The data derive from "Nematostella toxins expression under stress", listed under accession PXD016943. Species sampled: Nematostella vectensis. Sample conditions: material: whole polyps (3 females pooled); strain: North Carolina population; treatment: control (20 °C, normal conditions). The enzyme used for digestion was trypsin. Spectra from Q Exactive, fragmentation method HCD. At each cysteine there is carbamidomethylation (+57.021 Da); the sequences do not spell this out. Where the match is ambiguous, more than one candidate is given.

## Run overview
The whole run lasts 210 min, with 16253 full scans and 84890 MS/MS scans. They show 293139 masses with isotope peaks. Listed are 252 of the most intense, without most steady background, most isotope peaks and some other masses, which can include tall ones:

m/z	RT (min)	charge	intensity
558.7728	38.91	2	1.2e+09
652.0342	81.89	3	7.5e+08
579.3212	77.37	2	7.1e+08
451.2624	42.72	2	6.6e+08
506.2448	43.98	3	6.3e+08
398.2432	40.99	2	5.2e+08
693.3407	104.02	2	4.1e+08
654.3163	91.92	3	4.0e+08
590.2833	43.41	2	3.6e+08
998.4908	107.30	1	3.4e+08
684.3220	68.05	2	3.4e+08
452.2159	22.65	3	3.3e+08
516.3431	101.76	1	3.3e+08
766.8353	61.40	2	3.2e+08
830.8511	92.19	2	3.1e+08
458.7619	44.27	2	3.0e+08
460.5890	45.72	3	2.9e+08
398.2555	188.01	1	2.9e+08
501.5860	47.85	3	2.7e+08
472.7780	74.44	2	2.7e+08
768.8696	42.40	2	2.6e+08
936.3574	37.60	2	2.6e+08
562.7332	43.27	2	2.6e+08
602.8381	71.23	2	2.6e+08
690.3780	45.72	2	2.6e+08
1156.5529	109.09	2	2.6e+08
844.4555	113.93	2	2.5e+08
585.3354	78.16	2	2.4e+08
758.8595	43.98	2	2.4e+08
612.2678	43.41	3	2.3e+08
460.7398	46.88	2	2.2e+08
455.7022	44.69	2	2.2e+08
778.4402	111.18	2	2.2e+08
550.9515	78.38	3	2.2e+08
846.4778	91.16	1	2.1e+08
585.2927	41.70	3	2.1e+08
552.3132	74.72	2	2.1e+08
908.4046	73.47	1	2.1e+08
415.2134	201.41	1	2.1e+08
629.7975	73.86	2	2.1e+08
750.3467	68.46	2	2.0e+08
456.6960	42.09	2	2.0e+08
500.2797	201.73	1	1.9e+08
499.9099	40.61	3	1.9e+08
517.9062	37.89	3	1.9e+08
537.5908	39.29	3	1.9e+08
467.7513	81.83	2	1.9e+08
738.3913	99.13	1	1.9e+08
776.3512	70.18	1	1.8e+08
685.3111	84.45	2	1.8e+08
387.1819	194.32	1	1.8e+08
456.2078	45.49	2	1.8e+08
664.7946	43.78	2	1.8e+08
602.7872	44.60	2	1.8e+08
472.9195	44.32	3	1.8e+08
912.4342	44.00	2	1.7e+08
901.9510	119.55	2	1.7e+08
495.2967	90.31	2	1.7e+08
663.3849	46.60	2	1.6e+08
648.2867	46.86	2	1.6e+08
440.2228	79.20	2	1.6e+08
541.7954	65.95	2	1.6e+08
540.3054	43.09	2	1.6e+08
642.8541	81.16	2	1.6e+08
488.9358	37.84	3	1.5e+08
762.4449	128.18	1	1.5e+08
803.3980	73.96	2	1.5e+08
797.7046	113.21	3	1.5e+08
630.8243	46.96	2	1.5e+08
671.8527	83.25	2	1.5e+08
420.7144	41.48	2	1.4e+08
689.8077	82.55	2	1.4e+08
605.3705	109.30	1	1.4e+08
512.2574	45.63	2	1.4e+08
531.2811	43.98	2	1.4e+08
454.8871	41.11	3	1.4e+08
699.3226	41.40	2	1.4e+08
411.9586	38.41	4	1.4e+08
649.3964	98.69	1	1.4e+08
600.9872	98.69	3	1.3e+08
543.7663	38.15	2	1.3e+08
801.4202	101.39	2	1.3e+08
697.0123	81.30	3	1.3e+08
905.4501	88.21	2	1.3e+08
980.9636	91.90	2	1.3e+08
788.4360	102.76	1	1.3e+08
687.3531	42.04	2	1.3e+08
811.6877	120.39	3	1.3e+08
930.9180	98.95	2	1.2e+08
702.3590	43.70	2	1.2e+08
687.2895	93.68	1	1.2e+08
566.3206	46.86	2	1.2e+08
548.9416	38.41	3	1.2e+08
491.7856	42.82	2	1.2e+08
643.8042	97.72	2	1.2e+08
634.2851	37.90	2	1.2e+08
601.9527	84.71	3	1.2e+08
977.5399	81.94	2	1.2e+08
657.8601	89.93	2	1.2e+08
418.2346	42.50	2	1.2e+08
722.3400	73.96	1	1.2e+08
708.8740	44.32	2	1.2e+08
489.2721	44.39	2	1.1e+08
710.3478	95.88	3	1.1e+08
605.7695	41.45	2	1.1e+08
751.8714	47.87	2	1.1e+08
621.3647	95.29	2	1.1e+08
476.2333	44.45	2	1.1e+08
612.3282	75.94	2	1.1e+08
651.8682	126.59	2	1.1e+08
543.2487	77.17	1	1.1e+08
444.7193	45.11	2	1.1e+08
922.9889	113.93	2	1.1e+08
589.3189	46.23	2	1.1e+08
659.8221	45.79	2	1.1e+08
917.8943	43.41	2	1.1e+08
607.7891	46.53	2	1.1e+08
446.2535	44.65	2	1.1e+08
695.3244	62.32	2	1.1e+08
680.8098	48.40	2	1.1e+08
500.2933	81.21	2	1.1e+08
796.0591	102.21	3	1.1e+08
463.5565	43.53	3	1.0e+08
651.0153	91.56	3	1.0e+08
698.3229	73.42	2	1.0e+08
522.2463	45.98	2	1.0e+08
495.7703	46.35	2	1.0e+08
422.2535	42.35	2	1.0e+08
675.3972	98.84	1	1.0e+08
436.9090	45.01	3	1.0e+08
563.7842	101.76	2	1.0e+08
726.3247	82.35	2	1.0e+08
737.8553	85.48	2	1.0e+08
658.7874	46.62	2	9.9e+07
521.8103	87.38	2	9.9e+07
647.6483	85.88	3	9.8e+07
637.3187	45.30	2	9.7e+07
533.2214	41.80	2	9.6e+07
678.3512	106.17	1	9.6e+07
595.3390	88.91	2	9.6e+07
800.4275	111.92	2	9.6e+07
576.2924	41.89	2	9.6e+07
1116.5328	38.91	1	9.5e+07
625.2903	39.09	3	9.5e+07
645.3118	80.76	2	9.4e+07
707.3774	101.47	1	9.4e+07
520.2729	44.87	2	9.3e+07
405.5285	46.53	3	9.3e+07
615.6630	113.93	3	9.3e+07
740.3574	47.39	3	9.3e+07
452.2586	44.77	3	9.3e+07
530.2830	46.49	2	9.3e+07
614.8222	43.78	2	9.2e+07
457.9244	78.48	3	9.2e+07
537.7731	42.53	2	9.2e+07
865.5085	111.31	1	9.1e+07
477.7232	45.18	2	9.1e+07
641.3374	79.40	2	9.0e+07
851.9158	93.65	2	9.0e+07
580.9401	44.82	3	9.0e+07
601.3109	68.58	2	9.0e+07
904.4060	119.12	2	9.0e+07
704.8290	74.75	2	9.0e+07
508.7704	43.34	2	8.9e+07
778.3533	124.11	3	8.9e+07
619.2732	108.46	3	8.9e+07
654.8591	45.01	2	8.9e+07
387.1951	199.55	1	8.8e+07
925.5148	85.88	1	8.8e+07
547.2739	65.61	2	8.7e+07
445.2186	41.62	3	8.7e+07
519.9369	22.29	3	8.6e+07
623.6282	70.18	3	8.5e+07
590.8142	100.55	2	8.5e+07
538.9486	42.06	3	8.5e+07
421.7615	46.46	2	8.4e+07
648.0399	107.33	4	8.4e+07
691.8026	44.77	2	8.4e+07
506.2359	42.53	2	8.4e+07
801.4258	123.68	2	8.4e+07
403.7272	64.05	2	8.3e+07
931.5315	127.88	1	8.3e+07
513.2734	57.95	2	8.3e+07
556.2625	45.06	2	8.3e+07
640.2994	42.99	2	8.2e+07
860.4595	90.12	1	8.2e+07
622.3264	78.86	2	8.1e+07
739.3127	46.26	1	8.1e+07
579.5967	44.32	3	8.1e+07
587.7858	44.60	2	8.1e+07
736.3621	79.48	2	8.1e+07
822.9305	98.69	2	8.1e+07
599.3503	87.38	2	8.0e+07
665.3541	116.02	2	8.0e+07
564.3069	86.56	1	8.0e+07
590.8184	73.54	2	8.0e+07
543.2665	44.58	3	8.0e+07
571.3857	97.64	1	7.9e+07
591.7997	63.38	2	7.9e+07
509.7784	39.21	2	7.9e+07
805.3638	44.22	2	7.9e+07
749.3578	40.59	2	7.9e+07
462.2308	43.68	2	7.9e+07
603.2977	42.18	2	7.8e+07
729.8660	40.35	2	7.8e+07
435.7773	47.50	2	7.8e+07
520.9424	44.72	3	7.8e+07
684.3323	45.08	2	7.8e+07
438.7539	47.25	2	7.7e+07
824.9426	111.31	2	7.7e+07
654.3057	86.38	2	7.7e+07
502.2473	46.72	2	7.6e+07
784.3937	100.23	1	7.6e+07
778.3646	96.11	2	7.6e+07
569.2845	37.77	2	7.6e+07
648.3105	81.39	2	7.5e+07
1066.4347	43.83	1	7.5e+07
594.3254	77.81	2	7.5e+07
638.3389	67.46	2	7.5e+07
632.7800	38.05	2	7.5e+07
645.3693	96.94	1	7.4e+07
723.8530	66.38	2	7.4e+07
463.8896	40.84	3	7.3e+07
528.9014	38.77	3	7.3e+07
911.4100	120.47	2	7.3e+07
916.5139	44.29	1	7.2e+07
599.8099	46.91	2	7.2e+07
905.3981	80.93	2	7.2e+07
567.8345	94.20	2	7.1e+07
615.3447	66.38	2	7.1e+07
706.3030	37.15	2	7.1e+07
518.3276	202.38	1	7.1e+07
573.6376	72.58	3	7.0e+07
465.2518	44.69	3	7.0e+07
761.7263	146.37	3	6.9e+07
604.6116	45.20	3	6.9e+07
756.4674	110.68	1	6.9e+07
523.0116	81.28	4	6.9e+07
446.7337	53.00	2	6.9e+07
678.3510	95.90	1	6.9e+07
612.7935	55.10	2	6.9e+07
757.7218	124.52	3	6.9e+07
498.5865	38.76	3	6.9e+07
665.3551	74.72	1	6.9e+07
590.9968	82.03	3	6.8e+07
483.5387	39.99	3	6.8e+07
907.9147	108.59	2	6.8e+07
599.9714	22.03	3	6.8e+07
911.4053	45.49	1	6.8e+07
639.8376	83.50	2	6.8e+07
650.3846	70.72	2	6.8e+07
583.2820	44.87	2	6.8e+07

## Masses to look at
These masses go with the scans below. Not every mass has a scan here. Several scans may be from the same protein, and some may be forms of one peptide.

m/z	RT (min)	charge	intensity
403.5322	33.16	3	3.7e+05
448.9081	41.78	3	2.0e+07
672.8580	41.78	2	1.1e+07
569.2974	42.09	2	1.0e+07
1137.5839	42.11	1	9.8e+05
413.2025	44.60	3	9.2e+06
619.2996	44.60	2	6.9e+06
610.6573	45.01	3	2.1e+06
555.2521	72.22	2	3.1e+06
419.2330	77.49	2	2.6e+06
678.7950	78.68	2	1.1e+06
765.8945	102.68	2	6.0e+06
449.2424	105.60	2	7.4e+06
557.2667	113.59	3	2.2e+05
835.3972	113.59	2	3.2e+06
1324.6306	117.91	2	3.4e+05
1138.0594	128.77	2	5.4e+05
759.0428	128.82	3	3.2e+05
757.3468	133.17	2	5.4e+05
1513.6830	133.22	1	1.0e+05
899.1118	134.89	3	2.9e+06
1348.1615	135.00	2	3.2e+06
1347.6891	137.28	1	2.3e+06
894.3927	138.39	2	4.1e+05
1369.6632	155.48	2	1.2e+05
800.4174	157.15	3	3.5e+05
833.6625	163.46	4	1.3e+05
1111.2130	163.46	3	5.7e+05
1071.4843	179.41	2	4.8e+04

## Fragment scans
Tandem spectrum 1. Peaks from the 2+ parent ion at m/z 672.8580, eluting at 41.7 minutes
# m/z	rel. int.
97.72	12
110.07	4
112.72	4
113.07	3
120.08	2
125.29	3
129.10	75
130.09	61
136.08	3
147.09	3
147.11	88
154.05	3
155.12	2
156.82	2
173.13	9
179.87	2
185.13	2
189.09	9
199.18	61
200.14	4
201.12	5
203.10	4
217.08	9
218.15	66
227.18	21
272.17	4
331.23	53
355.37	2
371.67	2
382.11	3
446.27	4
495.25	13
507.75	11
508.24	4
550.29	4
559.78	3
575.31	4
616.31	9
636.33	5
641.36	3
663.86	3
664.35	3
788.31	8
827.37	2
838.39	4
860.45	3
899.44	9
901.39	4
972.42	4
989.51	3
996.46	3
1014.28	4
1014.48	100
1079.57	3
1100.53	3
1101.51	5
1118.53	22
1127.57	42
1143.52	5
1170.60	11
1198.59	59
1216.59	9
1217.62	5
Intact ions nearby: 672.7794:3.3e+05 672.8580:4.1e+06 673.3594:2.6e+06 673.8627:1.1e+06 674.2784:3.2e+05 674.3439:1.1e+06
Candidate sequences:
- IIEEREEDLAK, 0.99
Peaks accounted for: [(147.11, "y1"), (218.15, "y2"), (331.23, "y3"), (446.27, "y4"), (575.31, "y5"), (860.45, "y7"), (989.51, "y8"), (495.25, "y8^2"), (1118.53, "y9"), (559.78, "y9^2"), (616.31, "y10^2"), (227.18, "b2"), (641.36, "b5"), (899.44, "b7"), (1014.48, "b8"), (507.75, "b8^2"), (1127.57, "b9"), (1198.59, "b10"), (129.10, "y1-H2O"), (130.09, "y1-NH3"), (200.14, "y2-H2O"), (201.12, "y2-NH3"), (1100.53, "y9-H2O"), (1101.51, "y9-NH3"), (996.46, "b8-H2O"), (199.18, "a2"), (1170.60, "a10"), (663.86, "precursor-H2O^2"), (664.35, "precursor-NH3^2"), (185.13, "LA internal")]

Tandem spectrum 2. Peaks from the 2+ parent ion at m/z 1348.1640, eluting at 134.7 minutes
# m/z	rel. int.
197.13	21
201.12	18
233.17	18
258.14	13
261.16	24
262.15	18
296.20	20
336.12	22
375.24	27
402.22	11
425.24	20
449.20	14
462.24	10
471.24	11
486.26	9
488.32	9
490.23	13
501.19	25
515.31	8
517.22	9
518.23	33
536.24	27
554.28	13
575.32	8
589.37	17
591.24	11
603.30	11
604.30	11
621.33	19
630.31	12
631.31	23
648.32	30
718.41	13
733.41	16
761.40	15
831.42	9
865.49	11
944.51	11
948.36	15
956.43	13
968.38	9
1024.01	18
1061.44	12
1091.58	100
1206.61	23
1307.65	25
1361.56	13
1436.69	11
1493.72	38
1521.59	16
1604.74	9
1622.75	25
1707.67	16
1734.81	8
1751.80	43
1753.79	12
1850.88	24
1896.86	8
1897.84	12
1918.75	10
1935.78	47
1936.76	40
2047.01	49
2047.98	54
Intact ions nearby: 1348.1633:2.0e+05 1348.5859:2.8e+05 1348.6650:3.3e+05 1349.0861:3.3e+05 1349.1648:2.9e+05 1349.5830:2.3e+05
Candidate sequences:
- SLGYDLPVVEEGETDPEFETILSR, 0.99
Peaks accounted for: [(262.15, "y2"), (375.24, "y3"), (488.32, "y4"), (589.37, "y5"), (718.41, "y6"), (865.49, "y7"), (1091.58, "y9"), (1206.61, "y10"), (1307.65, "y11"), (1436.69, "y12"), (1493.72, "y13"), (1622.75, "y14"), (1751.80, "y15"), (1850.88, "y16"), (2047.01, "y18"), (1024.01, "y18^2"), (201.12, "b2"), (258.14, "b3"), (536.24, "b5"), (944.51, "b9"), (1604.74, "b15"), (518.23, "b5-H2O"), (631.31, "b6-H2O"), (197.13, "PV internal"), (296.20, "PVV internal"), (336.12, "GYD internal"), (425.24, "DLPV internal"), (449.20, "LGYD internal"), (554.28, "PVVEE internal")]

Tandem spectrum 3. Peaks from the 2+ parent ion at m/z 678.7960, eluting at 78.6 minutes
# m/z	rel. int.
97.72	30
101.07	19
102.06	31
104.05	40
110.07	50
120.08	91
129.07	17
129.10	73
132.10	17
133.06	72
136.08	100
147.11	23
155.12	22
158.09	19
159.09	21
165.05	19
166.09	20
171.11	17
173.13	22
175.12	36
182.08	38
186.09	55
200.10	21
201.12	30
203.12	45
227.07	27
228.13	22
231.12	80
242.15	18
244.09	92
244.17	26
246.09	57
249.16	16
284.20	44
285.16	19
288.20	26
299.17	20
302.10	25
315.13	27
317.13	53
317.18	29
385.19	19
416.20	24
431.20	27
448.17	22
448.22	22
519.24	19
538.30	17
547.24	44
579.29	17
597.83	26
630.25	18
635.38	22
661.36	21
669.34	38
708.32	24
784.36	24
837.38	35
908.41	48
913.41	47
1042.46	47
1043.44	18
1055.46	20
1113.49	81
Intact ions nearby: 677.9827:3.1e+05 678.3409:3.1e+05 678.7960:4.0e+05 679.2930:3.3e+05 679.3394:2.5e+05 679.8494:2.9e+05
Candidate sequences:
- DQAEEDMYSLR, 0.99
Peaks accounted for: [(175.12, "y1"), (288.20, "y2"), (538.30, "y4"), (669.34, "y5"), (784.36, "y6"), (913.41, "y7"), (1042.46, "y8"), (1113.49, "y9"), (244.09, "b2"), (315.13, "b3"), (158.09, "y1-NH3"), (227.07, "b2-NH3"), (101.07, "immonium Q"), (102.06, "immonium E"), (104.05, "immonium M"), (136.08, "immonium Y")]

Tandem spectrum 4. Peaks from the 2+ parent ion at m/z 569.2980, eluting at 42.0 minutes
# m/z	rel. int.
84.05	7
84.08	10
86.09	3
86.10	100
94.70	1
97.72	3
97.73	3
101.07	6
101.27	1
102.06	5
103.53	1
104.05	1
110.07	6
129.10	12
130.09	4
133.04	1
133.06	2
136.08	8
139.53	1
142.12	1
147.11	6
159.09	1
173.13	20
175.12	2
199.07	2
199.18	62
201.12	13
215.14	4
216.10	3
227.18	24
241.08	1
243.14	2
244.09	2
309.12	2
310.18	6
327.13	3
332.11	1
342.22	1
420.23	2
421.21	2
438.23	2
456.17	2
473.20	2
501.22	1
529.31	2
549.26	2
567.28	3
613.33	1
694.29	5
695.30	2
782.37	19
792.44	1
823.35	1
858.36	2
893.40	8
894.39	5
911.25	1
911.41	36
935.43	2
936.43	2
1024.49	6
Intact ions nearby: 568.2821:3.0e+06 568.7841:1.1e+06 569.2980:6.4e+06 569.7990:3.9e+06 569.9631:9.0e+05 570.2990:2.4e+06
Candidate sequences:
- LLESQEQYK, 0.99
Peaks accounted for: [(147.11, "y1"), (310.18, "y2"), (438.23, "y3"), (567.28, "y4"), (782.37, "y6"), (911.41, "y7"), (1024.49, "y8"), (227.18, "b2"), (129.10, "y1-H2O"), (130.09, "y1-NH3"), (420.23, "y3-H2O"), (421.21, "y3-NH3"), (549.26, "y4-H2O"), (893.40, "y7-H2O"), (894.39, "y7-NH3"), (199.18, "a2"), (215.14, "LE-CO internal"), (216.10, "SQ internal"), (243.14, "LE internal"), (473.20, "SQEQ internal"), (84.05, "immonium E-H2O"), (84.08, "immonium K-NH3"), (86.10, "immonium L/I"), (101.07, "immonium Q"), (102.06, "immonium E"), (136.08, "immonium Y")]

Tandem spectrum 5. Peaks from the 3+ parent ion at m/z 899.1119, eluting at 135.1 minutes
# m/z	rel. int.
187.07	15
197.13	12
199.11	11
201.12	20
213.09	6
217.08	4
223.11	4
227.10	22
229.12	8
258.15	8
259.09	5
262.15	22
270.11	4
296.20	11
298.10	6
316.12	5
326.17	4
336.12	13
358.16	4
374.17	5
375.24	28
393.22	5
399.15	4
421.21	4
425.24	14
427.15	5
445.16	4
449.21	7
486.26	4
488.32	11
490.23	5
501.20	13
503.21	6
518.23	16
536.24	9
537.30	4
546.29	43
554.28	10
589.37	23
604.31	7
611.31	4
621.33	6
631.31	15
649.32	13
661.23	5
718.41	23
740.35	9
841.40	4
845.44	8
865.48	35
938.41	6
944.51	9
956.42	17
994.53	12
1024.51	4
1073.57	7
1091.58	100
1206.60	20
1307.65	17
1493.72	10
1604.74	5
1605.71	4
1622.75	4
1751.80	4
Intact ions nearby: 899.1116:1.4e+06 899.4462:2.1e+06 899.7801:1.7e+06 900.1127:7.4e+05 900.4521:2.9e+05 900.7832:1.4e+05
Same neutral mass as scan 2, at another charge and at about the same time. Shared peaks include scan 2's y6, y7, y9, y10, y11, y13, y14 and y15.
Candidate sequences:
- SLGYDLPVVEEGETDPEFETILSR, 0.99
Peaks accounted for: [(262.15, "y2"), (375.24, "y3"), (488.32, "y4"), (589.37, "y5"), (718.41, "y6"), (865.48, "y7"), (994.53, "y8"), (1091.58, "y9"), (546.29, "y9^2"), (1206.60, "y10"), (1307.65, "y11"), (1493.72, "y13"), (1622.75, "y14"), (1751.80, "y15"), (201.12, "b2"), (258.15, "b3"), (421.21, "b4"), (536.24, "b5"), (649.32, "b6"), (845.44, "b8"), (944.51, "b9"), (1604.74, "b15"), (518.23, "b5-H2O"), (631.31, "b6-H2O"), (393.22, "a4"), (621.33, "a6"), (187.07, "EG internal"), (197.13, "PV internal"), (199.11, "PE-CO internal"), (213.09, "DP internal"), (217.08, "TD internal"), (227.10, "PE internal"), (229.12, "DL internal"), (259.09, "EE internal"), (296.20, "PVV internal"), (298.10, "EEG-H2O internal"), (316.12, "EEG internal"), (326.17, "DLP internal"), (336.12, "GYD internal"), (358.16, "VEE internal"), (374.17, "PEF internal"), (425.24, "DLPV internal"), (445.16, "EEGE internal"), (449.21, "LGYD internal"), (503.21, "PEFE internal"), (554.28, "PVVEE internal"), (611.31, "PVVEEG internal")]

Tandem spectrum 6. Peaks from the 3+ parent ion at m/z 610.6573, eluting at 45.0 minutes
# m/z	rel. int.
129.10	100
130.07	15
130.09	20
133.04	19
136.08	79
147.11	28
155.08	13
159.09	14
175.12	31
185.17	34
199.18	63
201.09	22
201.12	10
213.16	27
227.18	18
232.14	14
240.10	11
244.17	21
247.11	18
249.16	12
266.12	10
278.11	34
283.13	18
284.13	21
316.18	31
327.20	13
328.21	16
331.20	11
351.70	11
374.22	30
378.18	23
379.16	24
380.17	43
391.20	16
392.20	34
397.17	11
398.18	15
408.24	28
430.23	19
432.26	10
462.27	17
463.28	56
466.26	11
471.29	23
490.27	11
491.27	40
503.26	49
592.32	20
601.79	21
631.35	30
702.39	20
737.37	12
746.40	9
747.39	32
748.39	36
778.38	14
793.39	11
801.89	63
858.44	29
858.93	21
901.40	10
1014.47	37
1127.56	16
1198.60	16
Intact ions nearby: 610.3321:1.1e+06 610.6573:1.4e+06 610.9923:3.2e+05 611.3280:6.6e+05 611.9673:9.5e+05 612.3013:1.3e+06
Candidate sequences:
- IIEEREEDLAKEAQR picked at isotope +1, 0.99
Peaks accounted for: [(175.12, "y1"), (374.22, "y3"), (503.26, "y4"), (631.35, "y5"), (316.18, "y5^2"), (702.39, "y6"), (351.70, "y6^2"), (408.24, "y7^2"), (737.37, "y12^2"), (801.89, "y13^2"), (858.44, "y14^2"), (227.18, "b2"), (1014.47, "b8"), (1127.56, "b9"), (1198.60, "b10"), (793.39, "y13-NH3^2"), (199.18, "a2")]

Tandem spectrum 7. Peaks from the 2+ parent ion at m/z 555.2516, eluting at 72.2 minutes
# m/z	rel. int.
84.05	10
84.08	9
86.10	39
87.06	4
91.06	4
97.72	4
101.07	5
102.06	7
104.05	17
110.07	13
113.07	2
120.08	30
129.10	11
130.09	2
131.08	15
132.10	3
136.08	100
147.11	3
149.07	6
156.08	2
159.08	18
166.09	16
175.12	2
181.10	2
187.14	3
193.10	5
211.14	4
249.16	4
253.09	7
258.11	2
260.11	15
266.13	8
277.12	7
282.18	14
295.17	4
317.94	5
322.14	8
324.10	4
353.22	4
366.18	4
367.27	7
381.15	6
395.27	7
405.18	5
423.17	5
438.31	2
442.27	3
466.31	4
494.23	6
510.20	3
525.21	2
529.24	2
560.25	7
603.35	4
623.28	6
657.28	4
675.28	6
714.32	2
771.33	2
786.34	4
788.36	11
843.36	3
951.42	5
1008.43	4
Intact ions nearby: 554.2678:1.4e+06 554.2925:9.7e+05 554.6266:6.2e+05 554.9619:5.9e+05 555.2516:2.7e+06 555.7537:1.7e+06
Candidate sequences:
- TGYLDHQEF, 0.99
Peaks accounted for: [(166.09, "y1"), (560.25, "y4"), (675.28, "y5"), (788.36, "y6"), (951.42, "y7"), (1008.43, "y8"), (159.08, "b2"), (322.14, "b3"), (277.12, "y2-H2O"), (405.18, "y3-H2O"), (771.33, "y6-NH3"), (131.08, "a2"), (253.09, "DH internal"), (258.11, "QE internal"), (266.13, "HQ internal"), (366.18, "LDH internal"), (381.15, "DHQ internal"), (494.23, "LDHQ internal"), (510.20, "DHQE internal"), (529.24, "YLDH internal"), (84.05, "immonium E-H2O"), (86.10, "immonium L/I"), (101.07, "immonium Q"), (102.06, "immonium E"), (110.07, "immonium H"), (120.08, "immonium F"), (136.08, "immonium Y")]

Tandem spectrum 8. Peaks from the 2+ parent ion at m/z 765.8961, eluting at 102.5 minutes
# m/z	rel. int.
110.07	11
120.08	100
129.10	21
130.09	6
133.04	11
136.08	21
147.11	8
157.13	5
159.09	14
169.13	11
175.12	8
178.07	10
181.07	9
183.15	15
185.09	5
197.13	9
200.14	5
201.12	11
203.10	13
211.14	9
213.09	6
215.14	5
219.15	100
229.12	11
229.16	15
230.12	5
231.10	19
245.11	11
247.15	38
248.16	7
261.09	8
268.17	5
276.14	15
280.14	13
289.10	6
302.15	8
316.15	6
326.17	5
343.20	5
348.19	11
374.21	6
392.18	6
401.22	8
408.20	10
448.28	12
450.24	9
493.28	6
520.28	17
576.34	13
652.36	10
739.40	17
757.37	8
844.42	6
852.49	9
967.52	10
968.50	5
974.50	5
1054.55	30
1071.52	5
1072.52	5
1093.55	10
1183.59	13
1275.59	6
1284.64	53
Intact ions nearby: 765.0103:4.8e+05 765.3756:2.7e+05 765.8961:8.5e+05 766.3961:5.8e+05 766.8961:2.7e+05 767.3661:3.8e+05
Candidate sequences:
- FVTESDLYQSLTK, 0.99
Peaks accounted for: [(147.11, "y1"), (248.16, "y2"), (448.28, "y4"), (576.34, "y5"), (739.40, "y6"), (852.49, "y7"), (967.52, "y8"), (1054.55, "y9"), (1183.59, "y10"), (1284.64, "y11"), (247.15, "b2"), (348.19, "b3"), (129.10, "y1-H2O"), (130.09, "y1-NH3"), (219.15, "a2"), (757.37, "precursor-NH3^2"), (197.13, "LT-H2O internal"), (201.12, "VT internal"), (203.10, "TE-CO internal"), (213.09, "TE-H2O internal"), (215.14, "LT internal"), (229.12, "DL internal"), (231.10, "TE internal"), (316.15, "SDL internal"), (392.18, "DLY internal"), (120.08, "immonium F"), (136.08, "immonium Y")]

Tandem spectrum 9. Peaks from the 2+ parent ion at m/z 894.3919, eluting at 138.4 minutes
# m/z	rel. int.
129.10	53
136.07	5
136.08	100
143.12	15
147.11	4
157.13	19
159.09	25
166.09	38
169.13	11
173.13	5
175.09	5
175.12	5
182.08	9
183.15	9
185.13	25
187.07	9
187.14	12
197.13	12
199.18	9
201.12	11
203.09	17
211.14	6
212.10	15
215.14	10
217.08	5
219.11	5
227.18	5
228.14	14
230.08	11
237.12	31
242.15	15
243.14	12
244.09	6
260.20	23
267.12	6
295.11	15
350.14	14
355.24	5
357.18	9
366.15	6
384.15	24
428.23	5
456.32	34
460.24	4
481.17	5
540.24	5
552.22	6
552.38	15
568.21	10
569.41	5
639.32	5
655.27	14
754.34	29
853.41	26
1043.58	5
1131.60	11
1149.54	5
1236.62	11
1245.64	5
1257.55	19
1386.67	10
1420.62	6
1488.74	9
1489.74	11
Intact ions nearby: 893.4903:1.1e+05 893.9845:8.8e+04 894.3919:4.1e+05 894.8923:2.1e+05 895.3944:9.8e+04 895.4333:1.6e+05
Candidate sequences:
- VDPNGDGVVSMGEYMAF, 0.90
Peaks accounted for: [(166.09, "y1"), (237.12, "y2"), (655.27, "b7"), (754.34, "b8"), (853.41, "b9"), (1257.55, "b13"), (1420.62, "b14"), (219.11, "y2-H2O"), (230.08, "GDG internal"), (350.14, "GEY internal"), (366.15, "YMA internal"), (384.15, "DPNG internal"), (481.17, "MGEY internal"), (136.08, "immonium Y")]

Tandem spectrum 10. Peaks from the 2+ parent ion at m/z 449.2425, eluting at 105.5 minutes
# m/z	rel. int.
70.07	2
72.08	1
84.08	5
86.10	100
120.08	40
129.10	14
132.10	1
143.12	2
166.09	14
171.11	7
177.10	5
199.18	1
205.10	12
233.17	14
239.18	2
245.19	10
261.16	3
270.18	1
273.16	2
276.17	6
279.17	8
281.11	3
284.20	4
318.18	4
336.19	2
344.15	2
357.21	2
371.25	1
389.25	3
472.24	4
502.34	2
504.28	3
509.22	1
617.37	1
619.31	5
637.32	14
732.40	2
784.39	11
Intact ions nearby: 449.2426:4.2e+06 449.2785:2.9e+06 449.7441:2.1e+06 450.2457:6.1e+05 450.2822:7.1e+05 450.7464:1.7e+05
Candidate sequences: unassigned

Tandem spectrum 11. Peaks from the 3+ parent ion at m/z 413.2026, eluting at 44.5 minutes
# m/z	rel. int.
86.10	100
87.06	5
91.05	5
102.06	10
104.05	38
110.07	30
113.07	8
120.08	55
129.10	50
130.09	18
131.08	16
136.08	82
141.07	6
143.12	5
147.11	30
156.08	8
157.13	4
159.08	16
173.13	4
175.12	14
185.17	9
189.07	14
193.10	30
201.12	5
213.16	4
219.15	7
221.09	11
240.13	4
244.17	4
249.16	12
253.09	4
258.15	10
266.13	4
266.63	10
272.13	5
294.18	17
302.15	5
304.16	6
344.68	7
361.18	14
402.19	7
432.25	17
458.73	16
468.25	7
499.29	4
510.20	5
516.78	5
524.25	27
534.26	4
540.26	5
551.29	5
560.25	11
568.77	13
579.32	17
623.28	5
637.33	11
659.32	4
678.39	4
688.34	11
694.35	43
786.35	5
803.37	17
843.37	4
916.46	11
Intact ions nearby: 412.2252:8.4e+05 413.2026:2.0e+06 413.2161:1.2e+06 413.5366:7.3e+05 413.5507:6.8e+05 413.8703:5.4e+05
Against scan 7, this peptide measures about 128.10 Da heavier. Shared peaks include scan 7's b2. Shifted by that mass: that scan's y1 to 294.18 (y2 here), y4 to 688.34 (y5 here), y5 to 803.37 (y6 here), y6 to 916.46 (y7 here).
Candidate sequences:
- TGYLDHQEFK, 0.99
Peaks accounted for: [(147.11, "y1"), (294.18, "y2"), (551.29, "y4"), (688.34, "y5"), (344.68, "y5^2"), (803.37, "y6"), (402.19, "y6^2"), (916.46, "y7"), (458.73, "y7^2"), (540.26, "y8^2"), (568.77, "y9^2"), (159.08, "b2"), (129.10, "y1-H2O"), (130.09, "y1-NH3"), (534.26, "y4-NH3"), (786.35, "y6-NH3"), (141.07, "b2-H2O"), (131.08, "a2"), (193.10, "GY-CO internal"), (221.09, "GY internal"), (253.09, "DH internal"), (266.13, "HQ internal"), (510.20, "DHQE internal"), (86.10, "immonium L/I"), (102.06, "immonium E"), (110.07, "immonium H"), (120.08, "immonium F"), (136.08, "immonium Y")]

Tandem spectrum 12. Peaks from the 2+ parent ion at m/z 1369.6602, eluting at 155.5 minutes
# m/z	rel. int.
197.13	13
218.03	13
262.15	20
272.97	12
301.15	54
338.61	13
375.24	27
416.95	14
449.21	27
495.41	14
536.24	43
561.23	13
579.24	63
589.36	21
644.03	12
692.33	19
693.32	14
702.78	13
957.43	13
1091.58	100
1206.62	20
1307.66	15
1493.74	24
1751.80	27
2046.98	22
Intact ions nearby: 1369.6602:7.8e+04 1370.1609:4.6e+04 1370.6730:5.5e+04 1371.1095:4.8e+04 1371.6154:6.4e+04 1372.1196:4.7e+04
Candidate sequences:
- (+43.01)-SLGYDLPVVEEGETDPEFETILSR, 0.40
Peaks accounted for: [(262.15, "y2"), (375.24, "y3"), (589.36, "y5"), (1091.58, "y9"), (1206.62, "y10"), (1307.66, "y11"), (1493.74, "y13"), (1751.80, "y15"), (2046.98, "y18"), (301.15, "b3"), (579.24, "b5"), (692.33, "b6"), (561.23, "b5-H2O"), (197.13, "PV internal"), (449.21, "LGYD internal")]

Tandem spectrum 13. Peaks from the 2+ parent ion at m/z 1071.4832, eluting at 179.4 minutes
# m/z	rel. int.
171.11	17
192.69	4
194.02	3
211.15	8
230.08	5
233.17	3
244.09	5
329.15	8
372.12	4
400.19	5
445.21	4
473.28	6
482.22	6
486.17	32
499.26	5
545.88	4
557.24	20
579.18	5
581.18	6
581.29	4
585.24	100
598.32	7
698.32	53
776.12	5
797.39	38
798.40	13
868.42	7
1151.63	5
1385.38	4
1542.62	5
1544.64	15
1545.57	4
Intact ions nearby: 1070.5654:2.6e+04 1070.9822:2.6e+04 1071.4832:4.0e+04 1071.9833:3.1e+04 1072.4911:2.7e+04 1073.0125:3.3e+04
Candidate sequences: none found

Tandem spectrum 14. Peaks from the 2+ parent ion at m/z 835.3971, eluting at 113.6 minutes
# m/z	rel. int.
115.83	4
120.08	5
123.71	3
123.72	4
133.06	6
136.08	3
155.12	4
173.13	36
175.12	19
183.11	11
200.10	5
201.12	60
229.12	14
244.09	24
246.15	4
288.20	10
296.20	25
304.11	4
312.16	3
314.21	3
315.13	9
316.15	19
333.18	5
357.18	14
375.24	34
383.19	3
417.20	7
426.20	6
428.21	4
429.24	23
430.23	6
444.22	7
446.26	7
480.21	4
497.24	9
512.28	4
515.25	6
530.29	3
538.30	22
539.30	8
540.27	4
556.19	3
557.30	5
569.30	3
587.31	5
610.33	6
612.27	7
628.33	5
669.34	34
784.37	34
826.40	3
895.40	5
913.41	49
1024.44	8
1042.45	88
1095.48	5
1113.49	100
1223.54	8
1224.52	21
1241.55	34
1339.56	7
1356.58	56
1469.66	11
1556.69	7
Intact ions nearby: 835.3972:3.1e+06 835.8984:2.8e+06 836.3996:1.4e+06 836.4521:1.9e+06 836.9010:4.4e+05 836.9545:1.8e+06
Compared with scan 3, this peptide measures about 313.20 Da heavier. Shared peaks include scan 3's y1, y2, y4, y5, y6, y7, y8 and y9. Moved by the same mass: scan 3's b3 to 628.33 (b6 here).
Candidate sequences:
- LSLDQAEEDMYSLR, 0.99
Peaks accounted for: [(175.12, "y1"), (288.20, "y2"), (375.24, "y3"), (538.30, "y4"), (669.34, "y5"), (784.37, "y6"), (913.41, "y7"), (1042.45, "y8"), (1113.49, "y9"), (1241.55, "y10"), (1356.58, "y11"), (1469.66, "y12"), (1556.69, "y13"), (201.12, "b2"), (314.21, "b3"), (429.24, "b4"), (628.33, "b6"), (895.40, "y7-H2O"), (1024.44, "y8-H2O"), (1095.48, "y9-H2O"), (1223.54, "y10-H2O"), (1224.52, "y10-NH3"), (612.27, "y10-H2O^2"), (1339.56, "y11-NH3"), (183.11, "b2-H2O"), (296.20, "b3-H2O"), (540.27, "b5-NH3"), (610.33, "b6-H2O"), (173.13, "a2"), (200.10, "QA internal"), (229.12, "LD internal"), (244.09, "DQ internal"), (315.13, "DQA internal"), (316.15, "SLD internal"), (357.18, "LDQ internal"), (136.08, "immonium Y")]

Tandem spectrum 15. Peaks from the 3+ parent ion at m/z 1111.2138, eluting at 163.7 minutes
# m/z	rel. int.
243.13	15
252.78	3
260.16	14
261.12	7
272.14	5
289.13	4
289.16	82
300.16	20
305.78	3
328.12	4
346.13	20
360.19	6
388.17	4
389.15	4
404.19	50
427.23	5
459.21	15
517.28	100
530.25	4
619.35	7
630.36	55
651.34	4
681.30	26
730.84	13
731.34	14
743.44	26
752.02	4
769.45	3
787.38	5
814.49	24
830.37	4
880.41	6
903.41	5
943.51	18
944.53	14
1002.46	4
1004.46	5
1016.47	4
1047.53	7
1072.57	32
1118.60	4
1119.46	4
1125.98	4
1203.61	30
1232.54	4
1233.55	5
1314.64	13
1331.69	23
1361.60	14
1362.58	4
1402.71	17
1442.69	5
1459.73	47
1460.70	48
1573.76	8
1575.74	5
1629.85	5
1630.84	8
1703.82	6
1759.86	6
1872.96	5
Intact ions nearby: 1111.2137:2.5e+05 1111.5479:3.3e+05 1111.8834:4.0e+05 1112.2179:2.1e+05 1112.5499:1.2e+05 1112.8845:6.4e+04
Candidate sequences:
- DTEIADCKADLEVIEGLGAQMEEALILDNR, 0.99
Peaks accounted for: [(289.16, "y2"), (404.19, "y3"), (517.28, "y4"), (630.36, "y5"), (743.44, "y6"), (814.49, "y7"), (943.51, "y8"), (1072.57, "y9"), (1203.61, "y10"), (1331.69, "y11"), (1402.71, "y12"), (1459.73, "y13"), (1629.85, "y15"), (346.13, "b3"), (459.21, "b4"), (530.25, "b5"), (1119.46, "b10"), (1232.54, "b11"), (1361.60, "b12"), (681.30, "b12^2"), (730.84, "b13^2"), (1573.76, "b14"), (787.38, "b14^2"), (880.41, "b16^2"), (272.14, "y2-NH3"), (1314.64, "y11-NH3"), (1442.69, "y13-NH3"), (328.12, "b3-H2O"), (243.13, "EI internal"), (289.13, "CK internal"), (300.16, "IAD internal"), (389.15, "QME internal"), (1233.55, "b11 isotope"), (1630.84, "y15 isotope")]

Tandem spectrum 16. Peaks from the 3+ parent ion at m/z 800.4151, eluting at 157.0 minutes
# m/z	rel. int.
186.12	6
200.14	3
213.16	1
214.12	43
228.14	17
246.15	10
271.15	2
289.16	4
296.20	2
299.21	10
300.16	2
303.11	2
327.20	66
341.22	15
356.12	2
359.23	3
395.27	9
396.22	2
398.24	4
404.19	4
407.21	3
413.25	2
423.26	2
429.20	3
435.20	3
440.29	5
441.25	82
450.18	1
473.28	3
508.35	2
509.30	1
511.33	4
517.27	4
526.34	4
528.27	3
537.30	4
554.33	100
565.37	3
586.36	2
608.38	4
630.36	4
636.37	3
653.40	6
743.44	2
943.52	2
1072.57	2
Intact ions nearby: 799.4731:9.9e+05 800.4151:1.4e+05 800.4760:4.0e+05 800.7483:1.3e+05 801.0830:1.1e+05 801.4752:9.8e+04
Compared with scan 15, this peptide measures about 932.40 Da lighter. The peaks in common include that scan's y2, y3, y4, y5, y6, y8 and y9. Moved by the same mass: scan 15's b12 to 429.20 (b4 here).
Candidate sequences:
- ADLEVIEGLGAQMEEALILDNR, 0.90
Peaks accounted for: [(289.16, "y2"), (404.19, "y3"), (517.27, "y4"), (630.36, "y5"), (743.44, "y6"), (943.52, "y8"), (1072.57, "y9"), (300.16, "b3"), (429.20, "b4"), (528.27, "b5")]

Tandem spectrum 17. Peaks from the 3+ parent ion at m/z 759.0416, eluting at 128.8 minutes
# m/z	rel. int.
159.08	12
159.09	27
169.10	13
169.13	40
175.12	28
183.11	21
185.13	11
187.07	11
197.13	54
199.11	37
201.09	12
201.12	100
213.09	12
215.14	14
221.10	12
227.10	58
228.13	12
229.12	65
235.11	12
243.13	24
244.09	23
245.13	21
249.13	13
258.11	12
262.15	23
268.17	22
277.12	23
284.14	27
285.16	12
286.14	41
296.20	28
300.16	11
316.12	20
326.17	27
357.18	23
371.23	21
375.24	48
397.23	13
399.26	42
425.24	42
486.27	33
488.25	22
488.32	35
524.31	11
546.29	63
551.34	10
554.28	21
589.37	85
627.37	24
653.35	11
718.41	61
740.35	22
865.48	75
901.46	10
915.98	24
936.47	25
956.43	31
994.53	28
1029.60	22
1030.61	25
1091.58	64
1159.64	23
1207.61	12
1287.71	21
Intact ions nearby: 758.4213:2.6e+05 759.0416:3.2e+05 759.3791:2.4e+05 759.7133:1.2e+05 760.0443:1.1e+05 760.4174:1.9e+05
Compared with scan 2, this peptide measures about 420.21 Da lighter. Shared peaks include scan 2's y2, y3, y4, y5, y6, y7 and y9. Moved by the same mass: that scan's b9 to 524.31 (b5 here).
Candidate sequences:
- DLPVVEEGETDPEFETILSR, 0.99
Peaks accounted for: [(175.12, "y1"), (262.15, "y2"), (375.24, "y3"), (488.32, "y4"), (589.37, "y5"), (718.41, "y6"), (865.48, "y7"), (994.53, "y8"), (1091.58, "y9"), (546.29, "y9^2"), (229.12, "b2"), (326.17, "b3"), (425.24, "b4"), (524.31, "b5"), (653.35, "b6"), (201.12, "a2"), (159.08, "EG-CO internal"), (169.13, "PV-CO internal"), (187.07, "EG internal"), (197.13, "PV internal"), (199.11, "PE-CO internal"), (213.09, "DP internal"), (215.14, "TI internal"), (227.10, "PE internal"), (249.13, "EF-CO internal"), (277.12, "EF internal"), (296.20, "PVV internal"), (554.28, "PVVEE internal")]

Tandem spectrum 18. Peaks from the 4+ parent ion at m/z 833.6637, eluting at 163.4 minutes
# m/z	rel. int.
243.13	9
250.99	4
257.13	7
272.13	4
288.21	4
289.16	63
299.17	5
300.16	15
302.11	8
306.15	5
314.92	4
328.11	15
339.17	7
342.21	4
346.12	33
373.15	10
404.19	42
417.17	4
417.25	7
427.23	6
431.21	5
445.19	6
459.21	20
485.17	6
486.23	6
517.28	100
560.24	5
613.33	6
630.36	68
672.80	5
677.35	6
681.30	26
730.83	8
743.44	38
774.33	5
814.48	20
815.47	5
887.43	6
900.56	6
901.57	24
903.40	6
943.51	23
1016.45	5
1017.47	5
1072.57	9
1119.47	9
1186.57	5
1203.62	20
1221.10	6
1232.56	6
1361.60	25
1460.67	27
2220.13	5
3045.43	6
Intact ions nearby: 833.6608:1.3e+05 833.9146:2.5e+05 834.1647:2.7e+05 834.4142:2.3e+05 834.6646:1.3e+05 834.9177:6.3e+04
The same neutral mass as scan 15, in a different charge state and at about the same time. Shared peaks include that scan's y3, y4, y5, y6, y7, y8, y9 and y10.
Candidate sequences:
- DTEIADCKADLEVIEGLGAQMEEALILDNR, 0.99
Peaks accounted for: [(289.16, "y2"), (404.19, "y3"), (517.28, "y4"), (630.36, "y5"), (743.44, "y6"), (814.48, "y7"), (943.51, "y8"), (1072.57, "y9"), (1203.62, "y10"), (346.12, "b3"), (459.21, "b4"), (1119.47, "b10"), (560.24, "b10^2"), (1232.56, "b11"), (1361.60, "b12"), (681.30, "b12^2"), (1460.67, "b13"), (730.83, "b13^2"), (272.13, "y2-NH3"), (613.33, "y5-NH3"), (1186.57, "y10-NH3"), (328.11, "b3-H2O"), (431.21, "a4"), (243.13, "EI internal"), (257.13, "GAQ internal"), (299.17, "GLGA internal"), (300.16, "IAD internal"), (342.21, "LEV internal")]

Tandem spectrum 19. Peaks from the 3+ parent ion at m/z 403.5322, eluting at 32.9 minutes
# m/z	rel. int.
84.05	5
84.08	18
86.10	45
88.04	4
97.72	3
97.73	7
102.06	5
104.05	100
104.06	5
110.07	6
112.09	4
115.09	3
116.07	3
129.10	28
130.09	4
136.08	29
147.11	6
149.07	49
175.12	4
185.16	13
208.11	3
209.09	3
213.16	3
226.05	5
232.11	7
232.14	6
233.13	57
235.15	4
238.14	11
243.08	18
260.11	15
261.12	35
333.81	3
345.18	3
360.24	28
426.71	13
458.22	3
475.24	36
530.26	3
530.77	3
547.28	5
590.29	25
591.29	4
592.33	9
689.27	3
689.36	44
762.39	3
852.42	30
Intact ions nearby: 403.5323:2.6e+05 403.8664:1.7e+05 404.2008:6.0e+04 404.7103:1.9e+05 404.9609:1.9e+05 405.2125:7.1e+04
Candidate sequences:
- MQPYVDDKGR, 0.99
Peaks accounted for: [(175.12, "y1"), (232.14, "y2"), (360.24, "y3"), (238.14, "y4^2"), (590.29, "y5"), (689.36, "y6"), (345.18, "y6^2"), (852.42, "y7"), (426.71, "y7^2"), (475.24, "y8^2"), (260.11, "b2"), (530.26, "y9-H2O^2"), (530.77, "y9-NH3^2"), (243.08, "b2-NH3"), (232.11, "a2"), (233.13, "PY-CO internal"), (261.12, "PY internal"), (84.05, "immonium Q-NH3"), (84.08, "immonium K-NH3"), (88.04, "immonium D"), (104.05, "immonium M"), (112.09, "immonium R-NH3"), (136.08, "immonium Y")]

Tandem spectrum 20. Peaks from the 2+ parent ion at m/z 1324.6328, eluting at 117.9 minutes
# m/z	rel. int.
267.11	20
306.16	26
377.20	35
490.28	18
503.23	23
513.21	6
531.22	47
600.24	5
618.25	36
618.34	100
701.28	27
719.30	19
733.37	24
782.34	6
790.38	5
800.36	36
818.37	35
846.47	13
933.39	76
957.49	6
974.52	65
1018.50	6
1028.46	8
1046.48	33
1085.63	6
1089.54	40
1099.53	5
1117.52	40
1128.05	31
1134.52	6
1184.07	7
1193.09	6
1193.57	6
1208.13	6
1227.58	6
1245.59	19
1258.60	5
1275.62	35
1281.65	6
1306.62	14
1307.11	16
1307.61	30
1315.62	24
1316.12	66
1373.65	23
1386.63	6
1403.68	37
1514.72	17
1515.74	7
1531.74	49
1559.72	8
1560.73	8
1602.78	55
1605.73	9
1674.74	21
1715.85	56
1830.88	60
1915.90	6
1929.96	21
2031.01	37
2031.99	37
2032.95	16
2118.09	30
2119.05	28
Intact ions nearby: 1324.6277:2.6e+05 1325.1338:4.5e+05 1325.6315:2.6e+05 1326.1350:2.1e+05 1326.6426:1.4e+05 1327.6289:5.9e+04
Candidate sequences:
- YTEHSTVDLAQQWDQLDQLAMR, 0.99
Peaks accounted for: [(306.16, "y2"), (377.20, "y3"), (490.28, "y4"), (618.34, "y5"), (733.37, "y6"), (974.52, "y8"), (1089.54, "y9"), (1275.62, "y10"), (1403.68, "y11"), (1531.74, "y12"), (1602.78, "y13"), (1715.85, "y14"), (1830.88, "y15"), (1929.96, "y16"), (2031.01, "y17"), (1128.05, "y19^2"), (531.22, "b4"), (618.25, "b5"), (719.30, "b6"), (818.37, "b7"), (933.39, "b8"), (1046.48, "b9"), (1117.52, "b10"), (1245.59, "b11"), (1373.65, "b12"), (1559.72, "b13"), (1674.74, "b14"), (1915.90, "b16"), (957.49, "y8-NH3"), (1258.60, "y10-NH3"), (1514.72, "y12-NH3"), (1184.07, "y20-NH3^2"), (513.21, "b4-H2O"), (600.24, "b5-H2O"), (800.36, "b7-H2O"), (1028.46, "b9-H2O"), (1227.58, "b11-H2O"), (503.23, "a4"), (790.38, "a7"), (1018.50, "a9"), (1315.62, "precursor-H2O^2"), (1316.12, "precursor-NH3^2"), (267.11, "EH internal"), (1560.73, "b13 isotope")]

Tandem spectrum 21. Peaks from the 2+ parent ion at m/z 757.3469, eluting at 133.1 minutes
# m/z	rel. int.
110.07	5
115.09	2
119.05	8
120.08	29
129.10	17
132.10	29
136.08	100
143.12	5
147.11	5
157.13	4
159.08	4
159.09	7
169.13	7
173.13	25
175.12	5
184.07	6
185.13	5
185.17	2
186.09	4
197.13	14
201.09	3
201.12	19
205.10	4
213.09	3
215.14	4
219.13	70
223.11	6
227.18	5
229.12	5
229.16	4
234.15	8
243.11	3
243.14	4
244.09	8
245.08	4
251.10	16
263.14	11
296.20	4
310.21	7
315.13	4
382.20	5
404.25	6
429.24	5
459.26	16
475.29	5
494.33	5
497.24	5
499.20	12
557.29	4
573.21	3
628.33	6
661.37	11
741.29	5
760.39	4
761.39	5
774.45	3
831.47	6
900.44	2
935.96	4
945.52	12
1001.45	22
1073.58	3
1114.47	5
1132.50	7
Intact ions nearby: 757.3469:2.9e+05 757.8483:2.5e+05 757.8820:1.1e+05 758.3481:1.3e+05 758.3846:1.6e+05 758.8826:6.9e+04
Against scan 14, this peptide measures about 156.10 Da lighter. The peaks in common include that scan's b2, b4 and b6. Moved by the same mass: scan 14's y2 to 132.10 (y1 here), y3 to 219.13 (y2 here), y4 to 382.20 (y3 here).
Candidate sequences:
- LSLDQAEEDMYSL, 0.99
Peaks accounted for: [(132.10, "y1"), (219.13, "y2"), (382.20, "y3"), (201.12, "b2"), (429.24, "b4"), (557.29, "b5"), (628.33, "b6"), (1001.45, "b9"), (296.20, "b3-H2O"), (173.13, "a2"), (201.09, "AE internal"), (223.11, "YS-CO internal"), (229.12, "LD internal"), (244.09, "DQ internal"), (245.08, "ED internal"), (251.10, "YS internal"), (315.13, "DQA internal"), (136.08, "immonium Y")]

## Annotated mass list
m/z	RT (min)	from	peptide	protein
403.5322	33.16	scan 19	MQPYVDDKGR	EF-hand domain-containing protein (A8DV03)
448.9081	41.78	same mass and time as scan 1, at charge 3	IIEEREEDLAK	EF-hand domain-containing protein (A8DV03)
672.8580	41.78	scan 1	IIEEREEDLAK	EF-hand domain-containing protein (A8DV03)
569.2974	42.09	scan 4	LLESQEQYK	EF-hand domain-containing protein (A8DV03)
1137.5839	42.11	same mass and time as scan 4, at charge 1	LLESQEQYK	EF-hand domain-containing protein (A8DV03)
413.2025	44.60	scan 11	TGYLDHQEFK	EF-hand domain-containing protein (A8DV03)
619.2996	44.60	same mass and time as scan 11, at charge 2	TGYLDHQEFK	EF-hand domain-containing protein (A8DV03)
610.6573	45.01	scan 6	IIEEREEDLAKEAQR picked at isotope +1	EF-hand domain-containing protein (A8DV03)
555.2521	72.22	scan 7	TGYLDHQEF	EF-hand domain-containing protein (A8DV03)
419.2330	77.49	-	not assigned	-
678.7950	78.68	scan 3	DQAEEDMYSLR	EF-hand domain-containing protein (A8DV03)
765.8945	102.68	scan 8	FVTESDLYQSLTK	EF-hand domain-containing protein (A8DV03)
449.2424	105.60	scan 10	not assigned	-
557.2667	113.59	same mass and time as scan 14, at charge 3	LSLDQAEEDMYSLR	EF-hand domain-containing protein (A8DV03)
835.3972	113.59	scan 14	LSLDQAEEDMYSLR	EF-hand domain-containing protein (A8DV03)
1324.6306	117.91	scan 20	YTEHSTVDLAQQWDQLDQLAMR	EF-hand domain-containing protein (A8DV03)
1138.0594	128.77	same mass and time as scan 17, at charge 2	DLPVVEEGETDPEFETILSR	EF-hand domain-containing protein (A8DV03)
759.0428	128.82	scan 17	DLPVVEEGETDPEFETILSR	EF-hand domain-containing protein (A8DV03)
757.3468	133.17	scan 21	LSLDQAEEDMYSL	EF-hand domain-containing protein (A8DV03)
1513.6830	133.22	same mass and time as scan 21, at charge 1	LSLDQAEEDMYSL	EF-hand domain-containing protein (A8DV03)
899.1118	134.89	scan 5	SLGYDLPVVEEGETDPEFETILSR	EF-hand domain-containing protein (A8DV03)
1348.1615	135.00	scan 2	SLGYDLPVVEEGETDPEFETILSR	EF-hand domain-containing protein (A8DV03)
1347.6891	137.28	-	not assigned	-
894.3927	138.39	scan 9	VDPNGDGVVSMGEYMAF	EF-hand domain-containing protein (A8DV03)
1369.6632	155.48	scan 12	(+43.01)-SLGYDLPVVEEGETDPEFETILSR (only a guess)	EF-hand domain-containing protein (A8DV03), if the peptide is right
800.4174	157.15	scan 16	ADLEVIEGLGAQMEEALILDNR	EF-hand domain-containing protein (A8DV03)
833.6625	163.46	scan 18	DTEIADCKADLEVIEGLGAQMEEALILDNR	EF-hand domain-containing protein (A8DV03)
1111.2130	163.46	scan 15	DTEIADCKADLEVIEGLGAQMEEALILDNR	EF-hand domain-containing protein (A8DV03)
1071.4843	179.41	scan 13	not assigned	-

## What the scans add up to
- Scans 1, 2, 3, 4, 5, 6, 7, 8, 9, 11, 14, 15, 16, 17, 18, 19, 20 and 21: 16 peptides of EF-hand domain-containing protein (NEMVEDRAFT_v1g153193, A8DV03). These scans cover residues 6-14, 65-78, 112-126, 179-230, 267-276, 281-321, 351-363 and 373-382 of its 401 residues. Scan 12 may belong here too.